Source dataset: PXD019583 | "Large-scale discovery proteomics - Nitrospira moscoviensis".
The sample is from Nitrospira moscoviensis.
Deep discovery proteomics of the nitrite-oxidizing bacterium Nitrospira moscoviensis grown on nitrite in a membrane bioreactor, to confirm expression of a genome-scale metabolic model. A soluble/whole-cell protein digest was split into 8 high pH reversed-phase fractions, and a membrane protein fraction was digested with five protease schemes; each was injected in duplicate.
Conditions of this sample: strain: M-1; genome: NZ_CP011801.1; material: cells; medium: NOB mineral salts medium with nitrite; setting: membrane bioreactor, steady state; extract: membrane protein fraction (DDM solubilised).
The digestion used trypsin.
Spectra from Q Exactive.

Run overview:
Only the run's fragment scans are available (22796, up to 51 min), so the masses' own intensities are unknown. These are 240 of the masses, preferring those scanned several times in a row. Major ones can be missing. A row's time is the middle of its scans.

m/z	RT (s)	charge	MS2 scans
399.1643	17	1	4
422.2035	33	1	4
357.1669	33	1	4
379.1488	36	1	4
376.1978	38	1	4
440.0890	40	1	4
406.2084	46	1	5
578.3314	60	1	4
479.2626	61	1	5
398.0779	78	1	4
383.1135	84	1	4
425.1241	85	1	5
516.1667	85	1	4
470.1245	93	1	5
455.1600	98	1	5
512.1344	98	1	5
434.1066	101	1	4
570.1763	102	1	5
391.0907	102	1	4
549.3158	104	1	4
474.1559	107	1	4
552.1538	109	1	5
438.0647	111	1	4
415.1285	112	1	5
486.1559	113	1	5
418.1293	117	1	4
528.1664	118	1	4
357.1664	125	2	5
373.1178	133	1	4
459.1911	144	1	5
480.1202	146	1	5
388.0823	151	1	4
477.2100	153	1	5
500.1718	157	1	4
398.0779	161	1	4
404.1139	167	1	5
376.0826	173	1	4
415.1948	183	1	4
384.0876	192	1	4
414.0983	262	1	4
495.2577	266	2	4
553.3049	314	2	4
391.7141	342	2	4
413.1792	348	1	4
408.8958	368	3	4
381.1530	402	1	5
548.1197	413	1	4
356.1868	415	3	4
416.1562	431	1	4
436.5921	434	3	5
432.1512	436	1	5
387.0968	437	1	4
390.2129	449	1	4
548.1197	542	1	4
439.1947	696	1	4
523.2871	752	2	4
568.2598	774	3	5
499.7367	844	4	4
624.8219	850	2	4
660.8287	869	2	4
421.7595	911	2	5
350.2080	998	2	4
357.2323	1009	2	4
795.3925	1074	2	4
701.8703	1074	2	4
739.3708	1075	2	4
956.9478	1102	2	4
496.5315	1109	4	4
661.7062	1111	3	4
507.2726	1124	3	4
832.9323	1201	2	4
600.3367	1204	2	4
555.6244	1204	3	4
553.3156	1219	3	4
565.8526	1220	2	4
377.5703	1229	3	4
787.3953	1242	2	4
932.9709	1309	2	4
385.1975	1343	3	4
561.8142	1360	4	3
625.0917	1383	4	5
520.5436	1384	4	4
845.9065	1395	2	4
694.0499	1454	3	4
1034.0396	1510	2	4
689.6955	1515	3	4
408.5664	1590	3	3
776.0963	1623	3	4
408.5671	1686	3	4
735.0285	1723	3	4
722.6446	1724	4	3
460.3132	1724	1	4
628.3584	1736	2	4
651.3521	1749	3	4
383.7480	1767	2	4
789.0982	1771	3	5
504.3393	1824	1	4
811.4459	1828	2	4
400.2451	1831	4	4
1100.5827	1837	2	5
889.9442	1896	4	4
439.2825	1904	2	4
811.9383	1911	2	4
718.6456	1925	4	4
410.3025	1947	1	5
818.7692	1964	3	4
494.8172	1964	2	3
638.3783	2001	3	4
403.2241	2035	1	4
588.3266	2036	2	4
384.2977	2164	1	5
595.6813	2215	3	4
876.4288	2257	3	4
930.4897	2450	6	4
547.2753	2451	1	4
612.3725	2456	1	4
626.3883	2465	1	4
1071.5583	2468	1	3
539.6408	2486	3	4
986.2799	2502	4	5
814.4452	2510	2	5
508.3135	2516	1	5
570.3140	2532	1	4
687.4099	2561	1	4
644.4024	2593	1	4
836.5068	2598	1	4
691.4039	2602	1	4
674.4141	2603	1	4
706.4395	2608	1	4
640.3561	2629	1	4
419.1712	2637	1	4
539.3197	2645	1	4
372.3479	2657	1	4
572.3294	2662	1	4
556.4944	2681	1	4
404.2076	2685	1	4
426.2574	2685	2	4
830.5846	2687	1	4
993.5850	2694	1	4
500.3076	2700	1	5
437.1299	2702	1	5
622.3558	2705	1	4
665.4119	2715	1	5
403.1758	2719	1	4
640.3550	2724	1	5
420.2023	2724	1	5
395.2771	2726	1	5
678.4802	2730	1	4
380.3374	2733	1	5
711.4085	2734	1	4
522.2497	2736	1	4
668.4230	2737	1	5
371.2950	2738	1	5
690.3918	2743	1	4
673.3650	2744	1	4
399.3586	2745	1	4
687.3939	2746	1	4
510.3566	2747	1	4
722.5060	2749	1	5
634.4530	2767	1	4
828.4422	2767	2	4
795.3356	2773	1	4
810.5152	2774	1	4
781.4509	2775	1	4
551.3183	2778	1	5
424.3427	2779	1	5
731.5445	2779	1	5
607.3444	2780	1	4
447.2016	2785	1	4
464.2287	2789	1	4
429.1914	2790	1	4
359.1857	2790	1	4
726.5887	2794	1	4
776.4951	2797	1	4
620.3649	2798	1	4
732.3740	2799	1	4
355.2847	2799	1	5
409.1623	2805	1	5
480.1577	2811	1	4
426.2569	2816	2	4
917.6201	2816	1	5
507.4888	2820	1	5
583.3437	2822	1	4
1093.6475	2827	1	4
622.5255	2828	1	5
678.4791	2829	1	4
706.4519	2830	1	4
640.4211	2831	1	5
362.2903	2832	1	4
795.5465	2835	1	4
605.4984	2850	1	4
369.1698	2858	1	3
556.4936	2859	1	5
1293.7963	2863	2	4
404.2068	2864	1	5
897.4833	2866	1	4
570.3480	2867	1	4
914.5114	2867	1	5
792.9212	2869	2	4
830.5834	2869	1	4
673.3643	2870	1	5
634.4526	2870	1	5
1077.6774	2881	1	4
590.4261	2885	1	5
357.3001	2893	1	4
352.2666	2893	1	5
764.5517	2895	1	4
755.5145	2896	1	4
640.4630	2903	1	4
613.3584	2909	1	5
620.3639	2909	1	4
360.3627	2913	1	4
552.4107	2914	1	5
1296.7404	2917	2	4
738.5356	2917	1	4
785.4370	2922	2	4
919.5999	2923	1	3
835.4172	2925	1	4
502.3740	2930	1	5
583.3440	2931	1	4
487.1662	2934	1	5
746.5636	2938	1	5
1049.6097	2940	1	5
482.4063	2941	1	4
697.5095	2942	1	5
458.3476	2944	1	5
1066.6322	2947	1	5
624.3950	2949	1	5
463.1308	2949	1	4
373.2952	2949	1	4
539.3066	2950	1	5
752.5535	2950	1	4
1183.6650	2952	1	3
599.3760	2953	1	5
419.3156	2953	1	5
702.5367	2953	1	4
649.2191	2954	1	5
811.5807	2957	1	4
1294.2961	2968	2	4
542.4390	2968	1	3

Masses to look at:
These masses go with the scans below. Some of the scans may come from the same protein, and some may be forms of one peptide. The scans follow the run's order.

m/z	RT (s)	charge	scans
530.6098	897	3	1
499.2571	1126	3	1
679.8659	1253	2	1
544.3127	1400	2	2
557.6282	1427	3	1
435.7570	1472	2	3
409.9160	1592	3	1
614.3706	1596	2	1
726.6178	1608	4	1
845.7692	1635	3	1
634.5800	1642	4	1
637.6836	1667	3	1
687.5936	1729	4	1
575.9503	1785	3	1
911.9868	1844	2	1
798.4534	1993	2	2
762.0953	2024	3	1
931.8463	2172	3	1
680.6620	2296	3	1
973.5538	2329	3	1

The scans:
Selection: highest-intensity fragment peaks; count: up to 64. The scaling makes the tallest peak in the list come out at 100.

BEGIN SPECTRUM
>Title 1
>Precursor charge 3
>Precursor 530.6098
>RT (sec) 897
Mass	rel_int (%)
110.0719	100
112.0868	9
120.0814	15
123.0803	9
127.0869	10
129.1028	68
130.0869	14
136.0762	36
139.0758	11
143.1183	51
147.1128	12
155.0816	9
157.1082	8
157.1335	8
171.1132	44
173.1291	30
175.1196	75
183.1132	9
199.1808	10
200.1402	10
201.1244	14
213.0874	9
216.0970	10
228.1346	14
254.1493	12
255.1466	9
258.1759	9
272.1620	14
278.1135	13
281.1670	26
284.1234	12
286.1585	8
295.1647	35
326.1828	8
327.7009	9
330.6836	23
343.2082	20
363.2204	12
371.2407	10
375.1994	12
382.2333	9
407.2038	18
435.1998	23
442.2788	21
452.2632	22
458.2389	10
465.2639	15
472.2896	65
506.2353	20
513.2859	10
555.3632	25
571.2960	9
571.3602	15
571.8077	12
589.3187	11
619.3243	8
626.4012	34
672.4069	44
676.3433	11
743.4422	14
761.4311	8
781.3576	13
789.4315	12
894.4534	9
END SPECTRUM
Sequences that fit:
#1 KYNLLIGEHM(+15.99)AER: 60%
Source protein: Cell shape-determining protein MreB (mreB, A0A0K2G8L5), if the peptide is right
Assigned peaks: 110.07 = Imm-H | 175.12 = y1 | 136.08 = Imm-Y | 781.36 = y7-CH4SO | 375.20 = y3 | 458.24 = y4-CH4SO | 112.09 = Imm-R-NH3 | 157.11 = y1-H2O

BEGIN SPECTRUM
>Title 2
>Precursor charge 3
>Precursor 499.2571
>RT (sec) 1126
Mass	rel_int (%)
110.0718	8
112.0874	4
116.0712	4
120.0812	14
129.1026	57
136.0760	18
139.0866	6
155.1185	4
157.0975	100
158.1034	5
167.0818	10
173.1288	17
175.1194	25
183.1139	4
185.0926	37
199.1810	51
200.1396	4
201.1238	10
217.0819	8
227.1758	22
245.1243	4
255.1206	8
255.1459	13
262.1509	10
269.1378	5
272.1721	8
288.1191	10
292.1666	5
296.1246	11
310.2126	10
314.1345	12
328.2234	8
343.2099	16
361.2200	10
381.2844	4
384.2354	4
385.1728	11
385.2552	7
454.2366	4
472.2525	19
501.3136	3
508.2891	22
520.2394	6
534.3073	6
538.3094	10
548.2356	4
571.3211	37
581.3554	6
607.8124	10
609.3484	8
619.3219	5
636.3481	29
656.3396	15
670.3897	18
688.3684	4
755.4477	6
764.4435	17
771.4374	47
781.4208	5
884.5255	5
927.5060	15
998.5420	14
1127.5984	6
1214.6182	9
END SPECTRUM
Sequences that fit:
#1 SPPSEAYKQFVSR: 99%
Source protein: Glycine-zipper-containing OmpA-like membrane domain-containing protein (NITMOv2_2440, A0A0K2GD29)
Assigned peaks: 157.10 = a2 | 185.09 = b2 | 636.35 = y5 | 175.12 = y1 | 508.29 = y4 | 136.08 = Imm-Y | 764.44 = y6 | 343.21 = y3-H2O | 656.34 = y11++ | 927.51 = y7 | 998.54 = y8 | 120.08 = Imm-F | 314.13 = internal PSE | 296.12 = internal PSE-H2O | 385.17 = internal PSEA | 167.08 = b2-H2O | 262.15 = y2 | 607.81 = y10++ | 361.22 = y3 | 288.12 = internal SEA | 1214.62 = y10 | 217.08 = internal SE | 619.32 = y5-NH3 | 292.17 = internal YK | 245.12 = y2-NH3 | 548.24 = internal PSEAY | 112.09 = Imm-R-NH3

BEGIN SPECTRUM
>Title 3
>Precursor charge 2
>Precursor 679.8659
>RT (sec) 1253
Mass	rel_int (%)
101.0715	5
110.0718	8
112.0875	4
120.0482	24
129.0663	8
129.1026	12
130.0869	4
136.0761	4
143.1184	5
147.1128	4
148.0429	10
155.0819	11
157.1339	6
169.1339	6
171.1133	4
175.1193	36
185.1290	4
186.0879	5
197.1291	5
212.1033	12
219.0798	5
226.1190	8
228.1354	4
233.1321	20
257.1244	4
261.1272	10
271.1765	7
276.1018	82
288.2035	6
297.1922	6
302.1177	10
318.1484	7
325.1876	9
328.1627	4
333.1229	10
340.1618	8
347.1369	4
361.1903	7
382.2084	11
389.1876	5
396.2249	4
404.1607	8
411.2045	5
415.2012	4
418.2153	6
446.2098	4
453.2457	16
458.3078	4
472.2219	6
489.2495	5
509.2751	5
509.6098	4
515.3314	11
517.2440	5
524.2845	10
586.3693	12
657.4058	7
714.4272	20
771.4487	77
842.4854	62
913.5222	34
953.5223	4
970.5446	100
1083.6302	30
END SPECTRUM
Sequences that fit:
#1 GAM(+15.99)IGAAGGAAGGLLR: 99%
Source protein: Glycine-zipper-containing OmpA-like membrane domain-containing protein (NITMOv2_2440, A0A0K2GD29)
Assigned peaks: 970.54 = y12 | 276.10 = b3 | 771.45 = y9 | 842.49 = y10 | 175.12 = y1 | 913.52 = y11 | 1083.63 = y13 | 233.13 = internal M(+15.99)I-CO | 714.43 = y8 | 453.25 = b6-CH4SO | 212.10 = b3-CH4SO | 586.37 = y6 | 515.33 = y5 | 382.21 = b5-CH4SO | 524.28 = b7-CH4SO | 261.13 = internal M(+15.99)I | 325.19 = b4-CH4SO | 129.07 = b2 | 657.41 = y7 | 361.19 = a4 | 318.15 = internal M(+15.99)IG | 271.18 = y2-NH3 | 418.22 = a5 | 288.20 = y2 | 489.25 = a6 | 389.19 = b4 | 143.12 = internal IG-CO | 517.24 = b6 | 101.07 = a2 | 219.08 = internal AM(+15.99) | 186.09 = internal AGG | 112.09 = Imm-R-NH3 | 257.12 = internal GAAG | 228.14 = internal GGL | 446.21 = b5 | 458.31 = y4 | 171.11 = internal IG | 953.52 = y12-NH3

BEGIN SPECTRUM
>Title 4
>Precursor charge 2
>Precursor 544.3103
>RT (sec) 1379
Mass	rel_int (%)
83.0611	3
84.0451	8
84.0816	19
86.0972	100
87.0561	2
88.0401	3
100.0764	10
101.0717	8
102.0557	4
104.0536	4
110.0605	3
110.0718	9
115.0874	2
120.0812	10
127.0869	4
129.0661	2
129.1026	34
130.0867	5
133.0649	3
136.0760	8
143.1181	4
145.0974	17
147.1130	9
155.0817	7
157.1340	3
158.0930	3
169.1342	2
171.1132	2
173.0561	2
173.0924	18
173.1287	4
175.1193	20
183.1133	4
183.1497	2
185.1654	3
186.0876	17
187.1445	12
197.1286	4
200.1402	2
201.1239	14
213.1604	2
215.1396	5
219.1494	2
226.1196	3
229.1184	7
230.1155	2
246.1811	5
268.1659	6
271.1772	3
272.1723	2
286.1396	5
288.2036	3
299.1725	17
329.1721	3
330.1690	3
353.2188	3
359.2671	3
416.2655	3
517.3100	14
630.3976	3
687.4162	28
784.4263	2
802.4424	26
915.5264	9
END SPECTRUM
Sequences that fit:
#1 ATLDGLTQLR: 99%
Source protein: Small ribosomal subunit protein uS5 (rpsE, A0A0K2G9K2)
Assigned peaks: 86.10 = Imm-L/I | 687.42 = y6 | 802.44 = y7 | 175.12 = y1 | 173.09 = b2 | 145.10 = a2 | 201.12 = internal LD-CO | 517.31 = y4 | 187.14 = internal TL-CO | 915.53 = y8 | 101.07 = Imm-Q | 84.05 = Imm-Q-NH3 | 155.08 = b2-H2O | 229.12 = internal LD | 268.17 = b3-H2O | 215.14 = internal TL | 286.14 = internal LDG | 143.12 = internal GL-CO | 197.13 = internal TL-H2O | 416.27 = y3 | 630.40 = y5 | 288.20 = y2 | 158.09 = y1-NH3 | 88.04 = Imm-D | 330.17 = internal TLD | 271.18 = y2-NH3 | 171.11 = internal GL | 784.43 = y7-H2O | 173.06 = internal DG | 230.12 = internal TQ

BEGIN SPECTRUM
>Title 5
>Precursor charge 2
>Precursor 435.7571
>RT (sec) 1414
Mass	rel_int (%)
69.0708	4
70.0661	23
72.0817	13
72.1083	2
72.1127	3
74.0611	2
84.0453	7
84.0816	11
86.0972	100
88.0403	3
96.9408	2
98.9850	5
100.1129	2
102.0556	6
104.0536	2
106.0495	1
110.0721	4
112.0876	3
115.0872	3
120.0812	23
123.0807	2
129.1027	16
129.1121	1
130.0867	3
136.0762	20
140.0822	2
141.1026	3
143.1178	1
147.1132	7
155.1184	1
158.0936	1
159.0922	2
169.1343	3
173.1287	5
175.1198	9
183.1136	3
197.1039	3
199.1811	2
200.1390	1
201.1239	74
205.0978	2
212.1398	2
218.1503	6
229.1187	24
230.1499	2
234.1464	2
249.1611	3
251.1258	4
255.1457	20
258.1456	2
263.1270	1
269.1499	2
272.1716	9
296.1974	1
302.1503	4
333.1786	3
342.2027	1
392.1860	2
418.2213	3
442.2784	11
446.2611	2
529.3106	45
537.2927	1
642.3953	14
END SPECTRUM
Sequences that fit:
#1 DLISGIPR: 98%
Source protein: Cell shape-determining protein MreB (mreB, A0A0K2G8L5)
Assigned peaks: 86.10 = Imm-L/I | 201.12 = a2 | 529.31 = y5 | 229.12 = b2 | 70.07 = Imm-P | 255.15 = y2-NH3 | 642.40 = y6 | 442.28 = y4 | 175.12 = y1 | 272.17 = y2 | 112.09 = Imm-R-NH3 | 88.04 = a1 | 258.15 = internal ISG | 129.11 = Imm-R | 342.20 = b3 | 158.09 = y1-NH3

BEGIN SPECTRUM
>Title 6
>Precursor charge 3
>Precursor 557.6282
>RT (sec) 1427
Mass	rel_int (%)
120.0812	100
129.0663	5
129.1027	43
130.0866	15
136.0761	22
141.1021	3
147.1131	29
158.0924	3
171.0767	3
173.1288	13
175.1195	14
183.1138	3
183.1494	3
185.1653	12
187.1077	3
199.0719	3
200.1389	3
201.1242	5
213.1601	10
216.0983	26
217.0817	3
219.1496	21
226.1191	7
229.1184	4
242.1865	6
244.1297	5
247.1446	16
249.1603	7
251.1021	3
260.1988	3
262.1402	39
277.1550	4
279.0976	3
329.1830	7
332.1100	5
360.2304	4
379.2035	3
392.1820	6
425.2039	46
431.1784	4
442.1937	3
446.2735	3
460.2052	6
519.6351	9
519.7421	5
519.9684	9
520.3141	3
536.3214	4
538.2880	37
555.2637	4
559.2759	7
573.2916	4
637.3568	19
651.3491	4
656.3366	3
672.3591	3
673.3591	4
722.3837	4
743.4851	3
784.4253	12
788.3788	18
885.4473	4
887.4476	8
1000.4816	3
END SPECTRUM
Sequences that fit:
#1 TNIKSEDVFVIYDK: 99%
Source protein: Outer membrane protein assembly factor BamE domain-containing protein (NITMOv2_0246, A0A0K2G6X8)
Assigned peaks: 120.08 = Imm-F | 425.20 = y3 | 129.10 = y1-H2O | 262.14 = y2 | 538.29 = y4 | 147.11 = y1 | 216.10 = b2 | 136.08 = Imm-Y | 219.15 = internal VF-CO | 637.36 = y5 | 788.38 = b7 | 247.14 = internal VF | 130.09 = y1-NH3 | 185.17 = internal VI-CO | 784.43 = y6 | 213.16 = internal VI | 887.45 = b8 | 329.18 = b3 | 249.16 = internal IY-CO | 460.21 = internal KSED | 242.19 = internal IK | 392.18 = internal IYD | 244.13 = y2-H2O | 332.11 = internal SED | 360.23 = internal FVI | 673.36 = b6 | 431.18 = internal SEDV | 277.16 = internal IY | 199.07 = b2-NH3 | 279.10 = internal YD | 251.10 = internal YD-CO | 217.08 = internal SE

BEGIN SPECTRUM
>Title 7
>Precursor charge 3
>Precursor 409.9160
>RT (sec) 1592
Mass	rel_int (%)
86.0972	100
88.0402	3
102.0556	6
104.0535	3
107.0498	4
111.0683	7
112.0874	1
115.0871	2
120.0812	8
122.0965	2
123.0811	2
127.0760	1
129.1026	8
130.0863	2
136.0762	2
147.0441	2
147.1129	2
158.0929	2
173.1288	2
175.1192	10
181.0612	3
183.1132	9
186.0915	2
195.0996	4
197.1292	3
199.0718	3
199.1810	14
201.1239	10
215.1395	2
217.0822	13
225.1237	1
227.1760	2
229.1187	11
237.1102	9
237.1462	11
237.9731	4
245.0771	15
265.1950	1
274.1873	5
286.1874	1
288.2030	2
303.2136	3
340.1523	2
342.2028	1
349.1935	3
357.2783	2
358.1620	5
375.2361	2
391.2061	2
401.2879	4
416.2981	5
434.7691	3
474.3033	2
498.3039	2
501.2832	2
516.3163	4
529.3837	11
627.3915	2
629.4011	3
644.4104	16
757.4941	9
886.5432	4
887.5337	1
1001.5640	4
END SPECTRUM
Sequences that fit:
#1 ILDELDLLRK: 99%
Source protein: Cell shape-determining protein MreB (mreB, A0A0K2G8L5)
Assigned peaks: 86.10 = Imm-L/I | 644.41 = y5 | 245.08 = internal DE | 199.18 = a2 | 217.08 = internal DE-CO | 229.12 = internal LD | 529.38 = y4 | 201.12 = internal LD-CO | 757.49 = y6 | 129.10 = y1-H2O | 102.06 = Imm-E | 358.16 = internal LDE | 416.30 = y3 | 886.54 = y7 | 1001.56 = y8 | 303.21 = y2 | 88.04 = Imm-D | 434.77 = y7-H2O++ | 147.11 = y1 | 227.18 = b2 | 498.30 = internal DLLR | 340.15 = internal LDE-H2O | 130.09 = y1-NH3 | 501.28 = y8++ | 265.20 = y4++ | 112.09 = Imm-R-NH3 | 286.19 = y2-NH3 | 342.20 = b3

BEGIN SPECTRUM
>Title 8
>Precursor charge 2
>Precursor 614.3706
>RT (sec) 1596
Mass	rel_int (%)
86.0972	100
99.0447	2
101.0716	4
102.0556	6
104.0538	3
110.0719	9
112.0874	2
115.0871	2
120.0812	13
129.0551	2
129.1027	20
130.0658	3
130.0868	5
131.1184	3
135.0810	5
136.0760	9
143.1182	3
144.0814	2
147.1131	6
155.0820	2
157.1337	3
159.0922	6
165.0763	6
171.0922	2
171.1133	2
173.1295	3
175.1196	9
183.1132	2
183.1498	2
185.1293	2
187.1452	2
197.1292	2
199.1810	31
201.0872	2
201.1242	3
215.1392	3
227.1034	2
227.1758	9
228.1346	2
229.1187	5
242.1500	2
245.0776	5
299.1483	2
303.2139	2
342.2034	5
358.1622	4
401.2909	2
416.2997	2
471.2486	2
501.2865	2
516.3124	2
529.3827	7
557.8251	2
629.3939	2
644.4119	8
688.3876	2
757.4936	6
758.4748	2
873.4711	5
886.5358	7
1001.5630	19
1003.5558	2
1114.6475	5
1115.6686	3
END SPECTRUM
Same neutral mass as scan 7, in a different charge state and at about the same time. Recurring here: scan 7's y2, y3, y4, y5, y6, y7, y8 and y8++.
Sequences that fit:
#1 ILDELDLLRK: 99%
Source protein: Cell shape-determining protein MreB (mreB, A0A0K2G8L5)
Assigned peaks: 86.10 = Imm-L/I | 199.18 = a2 | 129.10 = y1-H2O | 1001.56 = y8 | 227.18 = b2 | 644.41 = y5 | 529.38 = y4 | 886.54 = y7 | 102.06 = Imm-E | 757.49 = y6 | 147.11 = y1 | 130.09 = y1-NH3 | 229.12 = internal LD | 1114.65 = y9 | 342.20 = b3 | 245.08 = internal DE | 358.16 = internal LDE | 201.12 = internal LD-CO | 303.21 = y2 | 471.25 = b4 | 112.09 = Imm-R-NH3 | 557.83 = y9++ | 501.29 = y8++ | 416.30 = y3

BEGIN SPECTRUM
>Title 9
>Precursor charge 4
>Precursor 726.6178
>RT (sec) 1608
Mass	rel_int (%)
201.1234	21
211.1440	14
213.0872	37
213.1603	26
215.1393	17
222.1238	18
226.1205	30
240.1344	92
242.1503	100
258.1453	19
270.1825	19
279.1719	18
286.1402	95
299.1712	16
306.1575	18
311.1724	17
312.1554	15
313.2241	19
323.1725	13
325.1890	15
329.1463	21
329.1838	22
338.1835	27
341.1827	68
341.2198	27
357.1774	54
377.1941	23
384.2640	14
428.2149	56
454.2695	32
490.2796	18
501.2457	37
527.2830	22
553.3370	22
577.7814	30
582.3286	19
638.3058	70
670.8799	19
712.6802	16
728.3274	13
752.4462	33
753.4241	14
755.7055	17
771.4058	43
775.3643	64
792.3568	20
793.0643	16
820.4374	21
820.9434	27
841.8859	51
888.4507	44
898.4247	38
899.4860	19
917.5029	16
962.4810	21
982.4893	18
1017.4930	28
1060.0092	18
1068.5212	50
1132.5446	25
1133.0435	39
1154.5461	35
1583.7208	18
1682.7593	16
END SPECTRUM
Sequences that fit:
#1 ADVAAVLGAPDKIVEANDHEIHHYYR: 99%
Source protein: Outer membrane protein assembly factor BamE domain-containing protein (NITMOv2_0246, A0A0K2G6X8)
Assigned peaks: 242.15 = internal VAA | 286.14 = b3 | 638.31 = y4 | 341.18 = internal PDK | 775.36 = y5 | 428.21 = b5 | 357.18 = b4 | 841.89 = y13++ | 1068.52 = y17++ | 888.45 = y6 | 1133.04 = y19++ isotope | 898.42 = y14++ | 213.09 = internal PD | 501.25 = y3 | 1154.55 = y8 | 454.27 = internal PDKI | 226.12 = internal GAP | 577.78 = y8++ | 1017.49 = y7 | 338.18 = y2 | 341.22 = internal VAAV | 213.16 = internal VL | 1132.54 = y19++ | 527.28 = b6 | 329.18 = a4 | 553.34 = internal PDKIV | 962.48 = y15++ | 792.36 = y12++ | 270.18 = internal VLG | 258.15 = a3 | 1583.72 = y12 | 1060.01 = y17-NH3++ | 712.68 = y17+++ | 793.06 = y20+++ | 1682.76 = y13

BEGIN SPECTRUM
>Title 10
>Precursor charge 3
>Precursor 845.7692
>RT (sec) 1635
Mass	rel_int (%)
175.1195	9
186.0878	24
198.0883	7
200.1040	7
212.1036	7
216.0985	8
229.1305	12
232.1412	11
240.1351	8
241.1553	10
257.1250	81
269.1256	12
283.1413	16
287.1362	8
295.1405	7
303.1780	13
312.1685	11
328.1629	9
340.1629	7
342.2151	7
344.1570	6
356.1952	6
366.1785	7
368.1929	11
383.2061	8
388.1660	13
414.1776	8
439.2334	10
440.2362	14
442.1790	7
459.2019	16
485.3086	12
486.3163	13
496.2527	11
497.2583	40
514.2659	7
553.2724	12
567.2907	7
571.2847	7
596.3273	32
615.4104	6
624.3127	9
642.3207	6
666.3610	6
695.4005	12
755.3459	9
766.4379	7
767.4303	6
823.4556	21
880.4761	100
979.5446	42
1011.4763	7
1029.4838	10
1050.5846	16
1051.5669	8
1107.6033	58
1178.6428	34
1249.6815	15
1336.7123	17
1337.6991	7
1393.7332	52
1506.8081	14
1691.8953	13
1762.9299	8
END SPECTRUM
Sequences that fit:
#1 AGQMAGGTVAGGAIGSAAGAVGGAVVGHAGR: 99%
Source protein: Glycine-zipper-containing OmpA-like membrane domain-containing protein (NITMOv2_2440, A0A0K2GD29)
Assigned peaks: 880.48 = y10 | 257.13 = b3 | 1107.60 = y13 | 1393.73 = y17 | 979.54 = y11 | 497.26 = y5 | 1178.64 = y14 | 596.33 = y6 | 186.09 = internal GQ | 823.46 = y9 | 1336.71 = y16 | 1050.58 = y12 | 459.20 = b5 | 1249.68 = y15 | 1506.81 = y18 | 440.24 = y4 | 388.17 = b4 | 303.18 = y3 | 1691.90 = y21 | 695.40 = y7 | 229.13 = a3 | 232.14 = y2 | 1029.48 = b13 | 175.12 = y1 | 755.35 = b9-H2O | 287.14 = internal AGGT | 1762.93 = y22 | 216.10 = internal GGT | 200.10 = internal AAG | 766.44 = y8 | 198.09 = internal GGT-H2O | 442.18 = b5-NH3 | 1011.48 = b13-H2O

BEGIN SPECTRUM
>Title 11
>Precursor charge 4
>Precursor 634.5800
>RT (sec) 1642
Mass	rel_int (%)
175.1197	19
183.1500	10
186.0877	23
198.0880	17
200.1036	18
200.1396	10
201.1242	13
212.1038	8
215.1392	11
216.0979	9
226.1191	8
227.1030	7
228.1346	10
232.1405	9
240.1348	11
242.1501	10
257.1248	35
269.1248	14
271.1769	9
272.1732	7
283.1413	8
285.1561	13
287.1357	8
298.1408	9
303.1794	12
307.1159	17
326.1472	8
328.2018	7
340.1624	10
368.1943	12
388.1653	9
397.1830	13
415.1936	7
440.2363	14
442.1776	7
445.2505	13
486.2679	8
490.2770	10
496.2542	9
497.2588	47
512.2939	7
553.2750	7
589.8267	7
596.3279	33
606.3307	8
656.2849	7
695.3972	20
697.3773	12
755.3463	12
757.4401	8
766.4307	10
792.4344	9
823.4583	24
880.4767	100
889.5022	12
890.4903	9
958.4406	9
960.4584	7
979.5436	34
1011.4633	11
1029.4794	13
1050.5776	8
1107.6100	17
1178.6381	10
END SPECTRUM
Same neutral mass as scan 10, in a different charge state and at about the same time. Recurring here: scan 10's y7, y8, y9, y10, y11, y12, y13 and y14.
Sequences that fit:
#1 AGQMAGGTVAGGAIGSAAGAVGGAVVGHAGR: 99%
Source protein: Glycine-zipper-containing OmpA-like membrane domain-containing protein (NITMOv2_2440, A0A0K2GD29)
Assigned peaks: 880.48 = y10 | 497.26 = y5 | 257.12 = b3 | 979.54 = y11 | 596.33 = y6 | 823.46 = y9 | 186.09 = internal GQ | 695.40 = y7 | 175.12 = y1 | 200.10 = internal AAG | 1107.61 = y13 | 198.09 = internal GGT-H2O | 440.24 = y4 | 285.16 = internal VAGG | 201.12 = internal TV | 1029.48 = b13 | 697.38 = y17++ | 303.18 = y3 | 755.35 = b9-H2O | 1011.46 = b13-H2O | 228.13 = internal VAG | 490.28 = y11++ | 242.15 = internal GAI | 766.43 = y8 | 1178.64 = y14 | 216.10 = internal GGT | 232.14 = y2 | 388.17 = b4 | 958.44 = b12 | 287.14 = internal AGGT | 1050.58 = y12 | 589.83 = y14++ | 442.18 = b5-NH3 | 656.28 = b8-H2O

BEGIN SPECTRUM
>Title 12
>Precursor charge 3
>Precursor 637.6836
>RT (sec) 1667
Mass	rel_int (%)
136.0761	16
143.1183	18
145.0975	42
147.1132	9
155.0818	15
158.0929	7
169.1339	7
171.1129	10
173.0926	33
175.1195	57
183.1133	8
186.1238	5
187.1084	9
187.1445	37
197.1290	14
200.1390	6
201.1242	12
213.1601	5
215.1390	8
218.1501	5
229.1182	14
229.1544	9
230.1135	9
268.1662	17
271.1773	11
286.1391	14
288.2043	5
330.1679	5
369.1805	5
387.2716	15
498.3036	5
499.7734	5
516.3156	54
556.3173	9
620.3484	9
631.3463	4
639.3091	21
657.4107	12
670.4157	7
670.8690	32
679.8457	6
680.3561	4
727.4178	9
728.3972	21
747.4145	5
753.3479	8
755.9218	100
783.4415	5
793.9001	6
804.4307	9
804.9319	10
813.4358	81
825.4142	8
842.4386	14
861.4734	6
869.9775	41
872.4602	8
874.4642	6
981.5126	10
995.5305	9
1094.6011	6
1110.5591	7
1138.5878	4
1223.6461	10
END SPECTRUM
Against scan 4, this peptide measures about 823.42 Da heavier. Shared peaks include scan 4's b2, y1 and y2.
Sequences that fit:
#1 ATLDGLTQLRNPDEVLR: 99%
Source protein: Small ribosomal subunit protein uS5 (rpsE, A0A0K2G9K2)
Assigned peaks: 755.92 = y13++ | 813.44 = y14++ | 175.12 = y1 | 516.32 = y4 | 145.10 = a2 | 869.98 = y15++ | 187.14 = internal TL-CO | 173.09 = b2 | 670.87 = y11++ | 728.40 = y6 | 143.12 = internal GL-CO | 268.17 = b3-H2O | 155.08 = b2-H2O | 387.27 = y3 | 229.12 = internal LD | 286.14 = internal LDG | 197.13 = internal TL-H2O | 842.44 = y7 | 201.12 = internal LD-CO | 271.18 = y2-NH3 | 171.11 = internal GL | 804.93 = y14-H2O++ isotope | 981.51 = y8-NH3 | 804.43 = y14-H2O++ | 230.11 = internal TQ | 556.32 = y9++ | 727.42 = y12++ | 620.35 = y10++ | 215.14 = internal TL | 825.41 = y7-NH3 | 158.09 = y1-NH3 | 1094.60 = y9-NH3 | 861.47 = y15-NH3++ | 499.77 = y8++ | 288.20 = y2 | 747.41 = y13-NH3++ | 213.16 = internal VL | 330.17 = internal TLD | 498.30 = y4-H2O | 631.35 = y5

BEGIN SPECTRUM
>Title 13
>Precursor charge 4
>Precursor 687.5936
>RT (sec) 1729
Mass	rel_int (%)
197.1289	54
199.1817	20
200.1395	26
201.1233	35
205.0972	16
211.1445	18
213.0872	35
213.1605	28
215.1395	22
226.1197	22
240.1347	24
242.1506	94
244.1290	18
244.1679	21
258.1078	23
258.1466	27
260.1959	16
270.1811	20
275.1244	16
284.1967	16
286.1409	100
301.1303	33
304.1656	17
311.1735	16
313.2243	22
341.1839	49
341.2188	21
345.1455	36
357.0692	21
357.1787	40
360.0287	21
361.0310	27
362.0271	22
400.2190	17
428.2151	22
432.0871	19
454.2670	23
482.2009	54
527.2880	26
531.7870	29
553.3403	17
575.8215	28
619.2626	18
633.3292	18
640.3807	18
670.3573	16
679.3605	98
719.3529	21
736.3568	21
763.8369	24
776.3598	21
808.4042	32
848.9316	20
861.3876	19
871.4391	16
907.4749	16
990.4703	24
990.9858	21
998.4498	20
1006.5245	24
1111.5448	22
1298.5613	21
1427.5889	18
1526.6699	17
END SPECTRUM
Compared with scan 9, this peptide measures about 156.10 Da lighter. Shared peaks include scan 9's b3, b4, b5 and b6. Moved by the same mass: scan 9's y3 to 345.15 (y2 here), y4 to 482.20 (y3 here), y5 to 619.26 (y4 here), y7 to 861.39 (y6 here), y8 to 998.45 (y7 here).
Sequences that fit:
#1 ADVAAVLGAPDKIVEANDHEIHHYY: 99%
Source protein: Outer membrane protein assembly factor BamE domain-containing protein (NITMOv2_0246, A0A0K2G6X8)
Assigned peaks: 286.14 = b3 | 242.15 = internal VAA | 482.20 = y3 | 341.18 = internal PDK | 357.18 = b4 | 345.15 = y2 | 258.15 = a3 | 527.29 = b6 | 763.84 = y12++ | 990.47 = y16++ | 454.27 = internal PDKI | 428.22 = b5 | 226.12 = internal GAP | 341.22 = internal VAAV | 1298.56 = y10 | 270.18 = internal VLG | 998.45 = y7 | 861.39 = y6 | 619.26 = y4 | 1427.59 = y11 | 400.22 = a5 | 1526.67 = y12 | 284.20 = internal AVL

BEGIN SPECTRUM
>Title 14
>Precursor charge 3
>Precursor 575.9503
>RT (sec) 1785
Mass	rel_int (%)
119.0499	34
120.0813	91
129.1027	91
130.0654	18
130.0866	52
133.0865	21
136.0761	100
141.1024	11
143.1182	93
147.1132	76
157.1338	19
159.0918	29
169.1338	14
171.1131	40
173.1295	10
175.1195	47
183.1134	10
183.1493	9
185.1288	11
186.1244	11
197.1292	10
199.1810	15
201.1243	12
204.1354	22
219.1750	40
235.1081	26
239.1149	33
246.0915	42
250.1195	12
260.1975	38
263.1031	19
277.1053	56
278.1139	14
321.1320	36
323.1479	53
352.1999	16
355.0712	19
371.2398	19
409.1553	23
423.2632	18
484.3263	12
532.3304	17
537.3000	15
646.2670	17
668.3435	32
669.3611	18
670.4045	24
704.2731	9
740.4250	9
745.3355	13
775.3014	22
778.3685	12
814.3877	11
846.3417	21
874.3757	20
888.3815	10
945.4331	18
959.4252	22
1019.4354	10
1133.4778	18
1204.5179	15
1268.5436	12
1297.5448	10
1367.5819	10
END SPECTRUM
Sequences that fit:
#1 VAGDRMDEAIMNYIK: 99%
Source protein: Cell shape-determining protein MreB (mreB, A0A0K2G8L5)
Assigned peaks: 136.08 = Imm-Y | 143.12 = a2 | 129.10 = y1-H2O | 147.11 = y1 | 130.09 = y1-NH3 | 171.11 = b2 | 260.20 = y2 | 668.34 = y5 | 409.16 = internal MNY | 874.38 = b8 | 423.26 = y3 | 537.30 = y4 | 745.34 = b7 | 778.37 = y13++

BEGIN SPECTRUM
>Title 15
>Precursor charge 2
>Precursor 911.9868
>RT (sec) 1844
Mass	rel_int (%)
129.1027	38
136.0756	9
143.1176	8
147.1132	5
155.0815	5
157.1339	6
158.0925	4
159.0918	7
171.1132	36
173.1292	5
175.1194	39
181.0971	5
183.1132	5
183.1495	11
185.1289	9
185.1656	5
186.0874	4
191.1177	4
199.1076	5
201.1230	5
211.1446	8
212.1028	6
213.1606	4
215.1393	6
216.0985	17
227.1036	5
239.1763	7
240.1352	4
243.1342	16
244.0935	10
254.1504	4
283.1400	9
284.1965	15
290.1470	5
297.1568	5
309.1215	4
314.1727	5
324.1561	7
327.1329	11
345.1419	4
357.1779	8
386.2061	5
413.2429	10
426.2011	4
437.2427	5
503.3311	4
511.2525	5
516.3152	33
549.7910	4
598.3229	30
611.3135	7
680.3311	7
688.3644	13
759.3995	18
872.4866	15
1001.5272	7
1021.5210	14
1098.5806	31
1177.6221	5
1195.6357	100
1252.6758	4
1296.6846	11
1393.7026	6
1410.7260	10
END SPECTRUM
Sequences that fit:
#1 VALENTPPELAGDIIDR: 99%
Source protein: Cell shape-determining protein MreB (mreB, A0A0K2G8L5)
Assigned peaks: 1195.64 = y11 | 175.12 = y1 | 171.11 = b2 | 516.32 = y4 | 1098.58 = y10 | 598.32 = y11++ | 759.40 = y7 | 216.10 = internal NT | 243.13 = internal LE | 872.49 = y8 | 284.20 = b3 | 688.36 = y6 | 1296.68 = y12 | 327.13 = internal ENT-H2O | 1410.73 = y13 | 413.24 = b4 | 244.09 = internal EN | 185.13 = internal AL | 143.12 = a2 | 357.18 = internal LEN | 1001.53 = y9 | 324.16 = internal PPE | 157.13 = internal AL-CO | 215.14 = internal LE-CO | 1393.70 = y13-NH3 | 314.17 = internal ALE | 437.24 = internal PPEL | 1177.62 = y11-H2O | 386.21 = y3-NH3 | 290.15 = y2 | 199.11 = internal TP | 181.10 = internal TP-H2O | 227.10 = internal PE | 345.14 = internal ENT | 549.79 = y10++ | 158.09 = y1-NH3

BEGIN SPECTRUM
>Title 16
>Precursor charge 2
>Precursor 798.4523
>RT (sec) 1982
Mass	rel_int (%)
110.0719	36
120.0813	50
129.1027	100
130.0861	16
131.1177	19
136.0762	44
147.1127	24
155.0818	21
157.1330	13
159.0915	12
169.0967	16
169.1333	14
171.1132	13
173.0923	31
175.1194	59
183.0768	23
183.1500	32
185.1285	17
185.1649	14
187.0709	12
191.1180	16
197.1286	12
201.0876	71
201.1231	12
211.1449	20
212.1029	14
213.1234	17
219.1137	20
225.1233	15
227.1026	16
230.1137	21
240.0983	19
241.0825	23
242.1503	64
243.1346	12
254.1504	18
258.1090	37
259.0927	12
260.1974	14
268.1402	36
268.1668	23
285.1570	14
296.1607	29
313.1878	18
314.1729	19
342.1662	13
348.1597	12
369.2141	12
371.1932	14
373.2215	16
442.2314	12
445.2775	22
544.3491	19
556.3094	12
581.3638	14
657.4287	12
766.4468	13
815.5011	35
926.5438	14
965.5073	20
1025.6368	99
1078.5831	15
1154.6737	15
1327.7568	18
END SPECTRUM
Sequences that fit:
#1 EALQEPIGTIVNAIK: 90%
Source protein: Cell shape-determining protein MreB (mreB, A0A0K2G8L5)
Assigned peaks: 129.10 = y1-H2O | 1025.64 = y10 | 201.09 = b2 | 815.50 = y8 | 173.09 = a2 | 296.16 = b3-H2O | 147.11 = y1 | 268.17 = internal PIG | 183.08 = b2-H2O | 445.28 = y4 | 544.35 = y5 | 314.17 = b3 | 313.19 = internal ALQ | 130.09 = y1-NH3 | 1154.67 = y11 | 285.16 = internal VNA | 260.20 = y2 | 371.19 = internal LQE | 581.36 = internal PIGTIV | 657.43 = y6 | 369.21 = internal PIGT | 442.23 = b4

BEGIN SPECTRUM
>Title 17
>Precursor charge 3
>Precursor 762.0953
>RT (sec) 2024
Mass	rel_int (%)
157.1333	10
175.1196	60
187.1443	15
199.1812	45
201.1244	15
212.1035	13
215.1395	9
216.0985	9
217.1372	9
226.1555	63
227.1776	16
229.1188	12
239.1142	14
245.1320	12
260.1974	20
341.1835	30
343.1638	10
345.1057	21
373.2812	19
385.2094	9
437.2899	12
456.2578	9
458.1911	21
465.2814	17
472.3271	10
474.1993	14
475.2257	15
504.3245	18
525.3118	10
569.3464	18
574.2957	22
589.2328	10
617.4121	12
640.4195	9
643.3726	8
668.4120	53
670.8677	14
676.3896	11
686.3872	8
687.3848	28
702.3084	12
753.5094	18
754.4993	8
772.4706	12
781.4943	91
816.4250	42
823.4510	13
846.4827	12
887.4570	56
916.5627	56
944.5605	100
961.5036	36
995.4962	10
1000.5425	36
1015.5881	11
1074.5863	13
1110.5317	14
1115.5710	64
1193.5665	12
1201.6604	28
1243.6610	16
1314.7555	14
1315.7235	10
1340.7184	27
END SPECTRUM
Sequences that fit:
#1 AAQSDATVLLLGESGVGKDLLAR: 70%
Source protein: Acetoacetate metabolism regulatory protein AtoC (atoC, A0A0K2GID8), if the peptide is right
Assigned peaks: 175.12 = y1 | 1201.66 = y12 | 569.35 = y5-H2O | 1314.76 = y13 | 772.47 = y7 | 1015.59 = y10 | 472.33 = y4

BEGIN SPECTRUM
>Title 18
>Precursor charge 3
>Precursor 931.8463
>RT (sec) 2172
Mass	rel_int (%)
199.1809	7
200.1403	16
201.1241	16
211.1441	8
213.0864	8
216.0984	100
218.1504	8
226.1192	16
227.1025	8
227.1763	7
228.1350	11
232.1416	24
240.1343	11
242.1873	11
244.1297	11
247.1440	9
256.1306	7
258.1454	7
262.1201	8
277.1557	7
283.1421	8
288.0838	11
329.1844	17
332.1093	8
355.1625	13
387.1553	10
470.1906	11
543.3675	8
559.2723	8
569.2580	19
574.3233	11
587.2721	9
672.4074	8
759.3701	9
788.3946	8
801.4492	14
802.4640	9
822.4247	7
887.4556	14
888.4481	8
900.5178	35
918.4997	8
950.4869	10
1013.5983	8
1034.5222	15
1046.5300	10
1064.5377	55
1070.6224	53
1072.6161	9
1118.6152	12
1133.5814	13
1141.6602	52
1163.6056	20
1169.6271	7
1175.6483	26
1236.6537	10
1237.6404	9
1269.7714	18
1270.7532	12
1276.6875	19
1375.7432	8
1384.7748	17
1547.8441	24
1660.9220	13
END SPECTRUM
Relative to scan 6, the neutral mass is about 1122.65 Da heavier. Recurring here: that scan's b2, b3 and b8. Shifted by that mass: scan 6's y1 to 1269.77 (y12 here), y2 to 1384.77 (y13 here), y3 to 1547.84 (y14 here), y4 to 1660.92 (y15 here).
Sequences that fit:
#1 TNIKSEDVFVIYDKAGIVEEVLVGR: 99%
Source protein: Outer membrane protein assembly factor BamE domain-containing protein (NITMOv2_0246, A0A0K2G6X8)
Assigned peaks: 216.10 = b2 | 1070.62 = y10 | 1141.66 = y11 | 900.52 = y8 | 1547.84 = y14 | 232.14 = y2 | 1269.77 = y12 | 1384.77 = y13 | 329.18 = b3 | 200.14 = internal KA | 1034.52 = b9 | 801.45 = y7 | 887.46 = b8 | 1133.58 = b10 | 1660.92 = y15 | 228.14 = internal NI | 244.13 = internal DK | 242.19 = internal IK | 247.14 = internal VF | 672.41 = y6 | 1013.60 = y9 | 543.37 = y5 | 332.11 = internal SED | 277.16 = internal IY
Probably co-isolated: DGDVTVIVPFVTATTDGR, charge 2, m/z 931.99; its peaks: 288.08 = b3 | 387.16 = b4 | 587.27 = b6 | 1064.54 = y10 | 1163.61 = y11 | 1276.69 = y12

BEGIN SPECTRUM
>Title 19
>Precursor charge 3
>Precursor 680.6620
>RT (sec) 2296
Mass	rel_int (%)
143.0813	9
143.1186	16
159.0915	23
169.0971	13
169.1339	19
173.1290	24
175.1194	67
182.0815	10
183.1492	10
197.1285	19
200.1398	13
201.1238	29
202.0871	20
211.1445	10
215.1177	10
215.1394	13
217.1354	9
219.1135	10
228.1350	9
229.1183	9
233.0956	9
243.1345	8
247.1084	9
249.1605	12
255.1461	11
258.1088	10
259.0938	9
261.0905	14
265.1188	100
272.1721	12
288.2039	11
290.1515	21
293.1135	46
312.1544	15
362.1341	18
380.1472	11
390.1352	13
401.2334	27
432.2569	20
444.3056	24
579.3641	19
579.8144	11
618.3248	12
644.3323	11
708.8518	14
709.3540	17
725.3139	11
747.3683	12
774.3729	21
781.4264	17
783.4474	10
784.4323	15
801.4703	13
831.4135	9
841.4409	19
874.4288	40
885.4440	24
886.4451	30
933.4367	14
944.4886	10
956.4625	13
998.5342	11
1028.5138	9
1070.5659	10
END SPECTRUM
Sequences that fit:
#1 YESLMEELEDLEDLRR: 99%
Source protein: Uncharacterized protein (NITMOv2_1737, A0A0K2GC16)
Assigned peaks: 265.12 = a2 | 175.12 = y1 | 293.11 = b2 | 874.43 = y14++ | 201.12 = internal SL | 401.23 = y6++ | 444.31 = y3 | 173.13 = internal SL-CO | 774.37 = y12++ | 362.13 = b3-H2O | 709.35 = y11++ isotope | 784.43 = y6-NH3 | 933.44 = b15++ | 261.09 = internal ME | 708.85 = y11++ | 801.47 = y6 | 215.14 = internal EL-CO | 390.14 = internal MEE | 644.33 = y10++ | 380.15 = b3 | 579.81 = y9++ | 783.45 = y6-H2O | 259.09 = internal EE | 229.12 = internal DL | 1028.51 = y8-NH3 | 233.10 = internal ME-CO | 243.13 = internal EL

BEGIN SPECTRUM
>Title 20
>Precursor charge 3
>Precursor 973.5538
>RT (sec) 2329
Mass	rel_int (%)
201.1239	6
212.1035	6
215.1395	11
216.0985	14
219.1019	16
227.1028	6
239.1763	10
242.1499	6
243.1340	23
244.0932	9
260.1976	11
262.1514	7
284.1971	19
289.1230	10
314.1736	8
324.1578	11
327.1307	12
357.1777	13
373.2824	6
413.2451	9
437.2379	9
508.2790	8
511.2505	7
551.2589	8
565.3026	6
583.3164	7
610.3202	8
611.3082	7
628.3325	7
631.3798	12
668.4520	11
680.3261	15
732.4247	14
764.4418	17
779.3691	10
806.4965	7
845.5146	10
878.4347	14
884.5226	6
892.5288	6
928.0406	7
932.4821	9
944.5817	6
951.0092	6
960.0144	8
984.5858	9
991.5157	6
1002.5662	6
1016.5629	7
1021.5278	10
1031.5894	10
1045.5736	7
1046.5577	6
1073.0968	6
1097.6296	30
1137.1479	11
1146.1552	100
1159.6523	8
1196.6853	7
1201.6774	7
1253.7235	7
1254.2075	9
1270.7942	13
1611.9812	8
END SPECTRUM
Relative to scan 15, the neutral mass is about 1095.68 Da heavier. The peaks in common include that scan's b3 and b4. Moved by the same mass, divided by the ion's charge: scan 15's y1 to 1270.79 (y13 here), y4 to 1611.98 (y16 here), y10++ to 1097.63 (y22++ here), y11++ to 1146.16 (y23++ here).
Sequences that fit:
#1 VALENTPPELAGDIIDRGIVLTGGGSLLK: 90%
Source protein: Cell shape-determining protein MreB (mreB, A0A0K2G8L5)
Assigned peaks: 1146.16 = y23++ | 1097.63 = y22++ | 243.13 = internal LE | 284.20 = b3 | 216.10 = internal NT | 732.42 = y8 | 1270.79 = y13 | 357.18 = internal LEN | 631.38 = y7 | 215.14 = internal LT | 324.16 = internal PPE | 260.20 = y2 | 1137.15 = y23-H2O++ | 845.51 = y9 | 244.09 = internal EN | 413.25 = b4 | 437.24 = internal PPEL | 984.59 = y20++ | 508.28 = internal PPELA | 610.32 = b6-H2O | 314.17 = internal ALE | 1611.98 = y16 | 1196.69 = y24++ | 928.04 = y19++ | 628.33 = b6 | 611.31 = b6-NH3 | 806.50 = y16++ | 565.30 = internal PPELAG | 892.53 = y18++ | 201.12 = internal SL | 944.58 = y10 | 227.10 = internal PE | 1046.56 = b10-H2O | 373.28 = y3 | 242.15 = internal LAG

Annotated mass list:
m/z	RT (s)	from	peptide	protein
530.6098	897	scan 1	KYNLLIGEHM(+15.99)AER (uncertain)	mreB, if the peptide is right
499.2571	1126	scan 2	SPPSEAYKQFVSR	Glycine-zipper-containing OmpA-like membrane domain-containing protein (A0A0K2GD29)
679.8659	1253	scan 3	GAM(+15.99)IGAAGGAAGGLLR	Glycine-zipper-containing OmpA-like membrane domain-containing protein (A0A0K2GD29)
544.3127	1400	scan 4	ATLDGLTQLR	rpsE
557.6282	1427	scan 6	TNIKSEDVFVIYDK	Outer membrane protein assembly factor BamE domain-containing protein (A0A0K2G6X8)
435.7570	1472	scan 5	DLISGIPR	mreB
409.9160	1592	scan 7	ILDELDLLRK	mreB
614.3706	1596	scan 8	ILDELDLLRK	mreB
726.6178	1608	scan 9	ADVAAVLGAPDKIVEANDHEIHHYYR	Outer membrane protein assembly factor BamE domain-containing protein (A0A0K2G6X8)
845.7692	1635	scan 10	AGQMAGGTVAGGAIGSAAGAVGGAVVGHAGR	Glycine-zipper-containing OmpA-like membrane domain-containing protein (A0A0K2GD29)
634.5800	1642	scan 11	AGQMAGGTVAGGAIGSAAGAVGGAVVGHAGR	Glycine-zipper-containing OmpA-like membrane domain-containing protein (A0A0K2GD29)
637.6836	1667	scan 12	ATLDGLTQLRNPDEVLR	rpsE
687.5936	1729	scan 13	ADVAAVLGAPDKIVEANDHEIHHYY	Outer membrane protein assembly factor BamE domain-containing protein (A0A0K2G6X8)
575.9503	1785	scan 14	VAGDRMDEAIMNYIK	mreB
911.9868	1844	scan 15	VALENTPPELAGDIIDR	mreB
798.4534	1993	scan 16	EALQEPIGTIVNAIK	mreB
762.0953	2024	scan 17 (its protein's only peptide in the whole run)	AAQSDATVLLLGESGVGKDLLAR (uncertain)	atoC, if the peptide is right (rests on one peptide)
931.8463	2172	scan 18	TNIKSEDVFVIYDKAGIVEEVLVGR	Outer membrane protein assembly factor BamE domain-containing protein (A0A0K2G6X8)
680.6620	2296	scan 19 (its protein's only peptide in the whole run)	YESLMEELEDLEDLRR	Uncharacterized protein (A0A0K2GC16) (rests on one peptide)
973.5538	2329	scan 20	VALENTPPELAGDIIDRGIVLTGGGSLLK	mreB

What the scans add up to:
- Scans 2, 3, 10 and 11: 3 peptides of Glycine-zipper-containing OmpA-like membrane domain-containing protein (NITMOv2_2440, A0A0K2GD29). These scans cover residues 77-123 and 129-141 of its 154 residues.
- Scans 4 and 12: 2 peptides of Small ribosomal subunit protein uS5 (rpsE, A0A0K2G9K2). These scans cover residues 138-154 of its 169 residues.
- Scans 5, 7, 8, 14, 15, 16 and 20: 6 peptides of Cell shape-determining protein MreB (mreB, A0A0K2G8L5). These scans cover residues 186-200, 237-244, 255-298 and 329-338 of its 349 residues. Scan 1 may belong here too.
- Scans 6, 9, 13 and 18: 4 peptides of Outer membrane protein assembly factor BamE domain-containing protein (NITMOv2_0246, A0A0K2G6X8). These scans cover residues 47-72 and 86-110 of its 125 residues.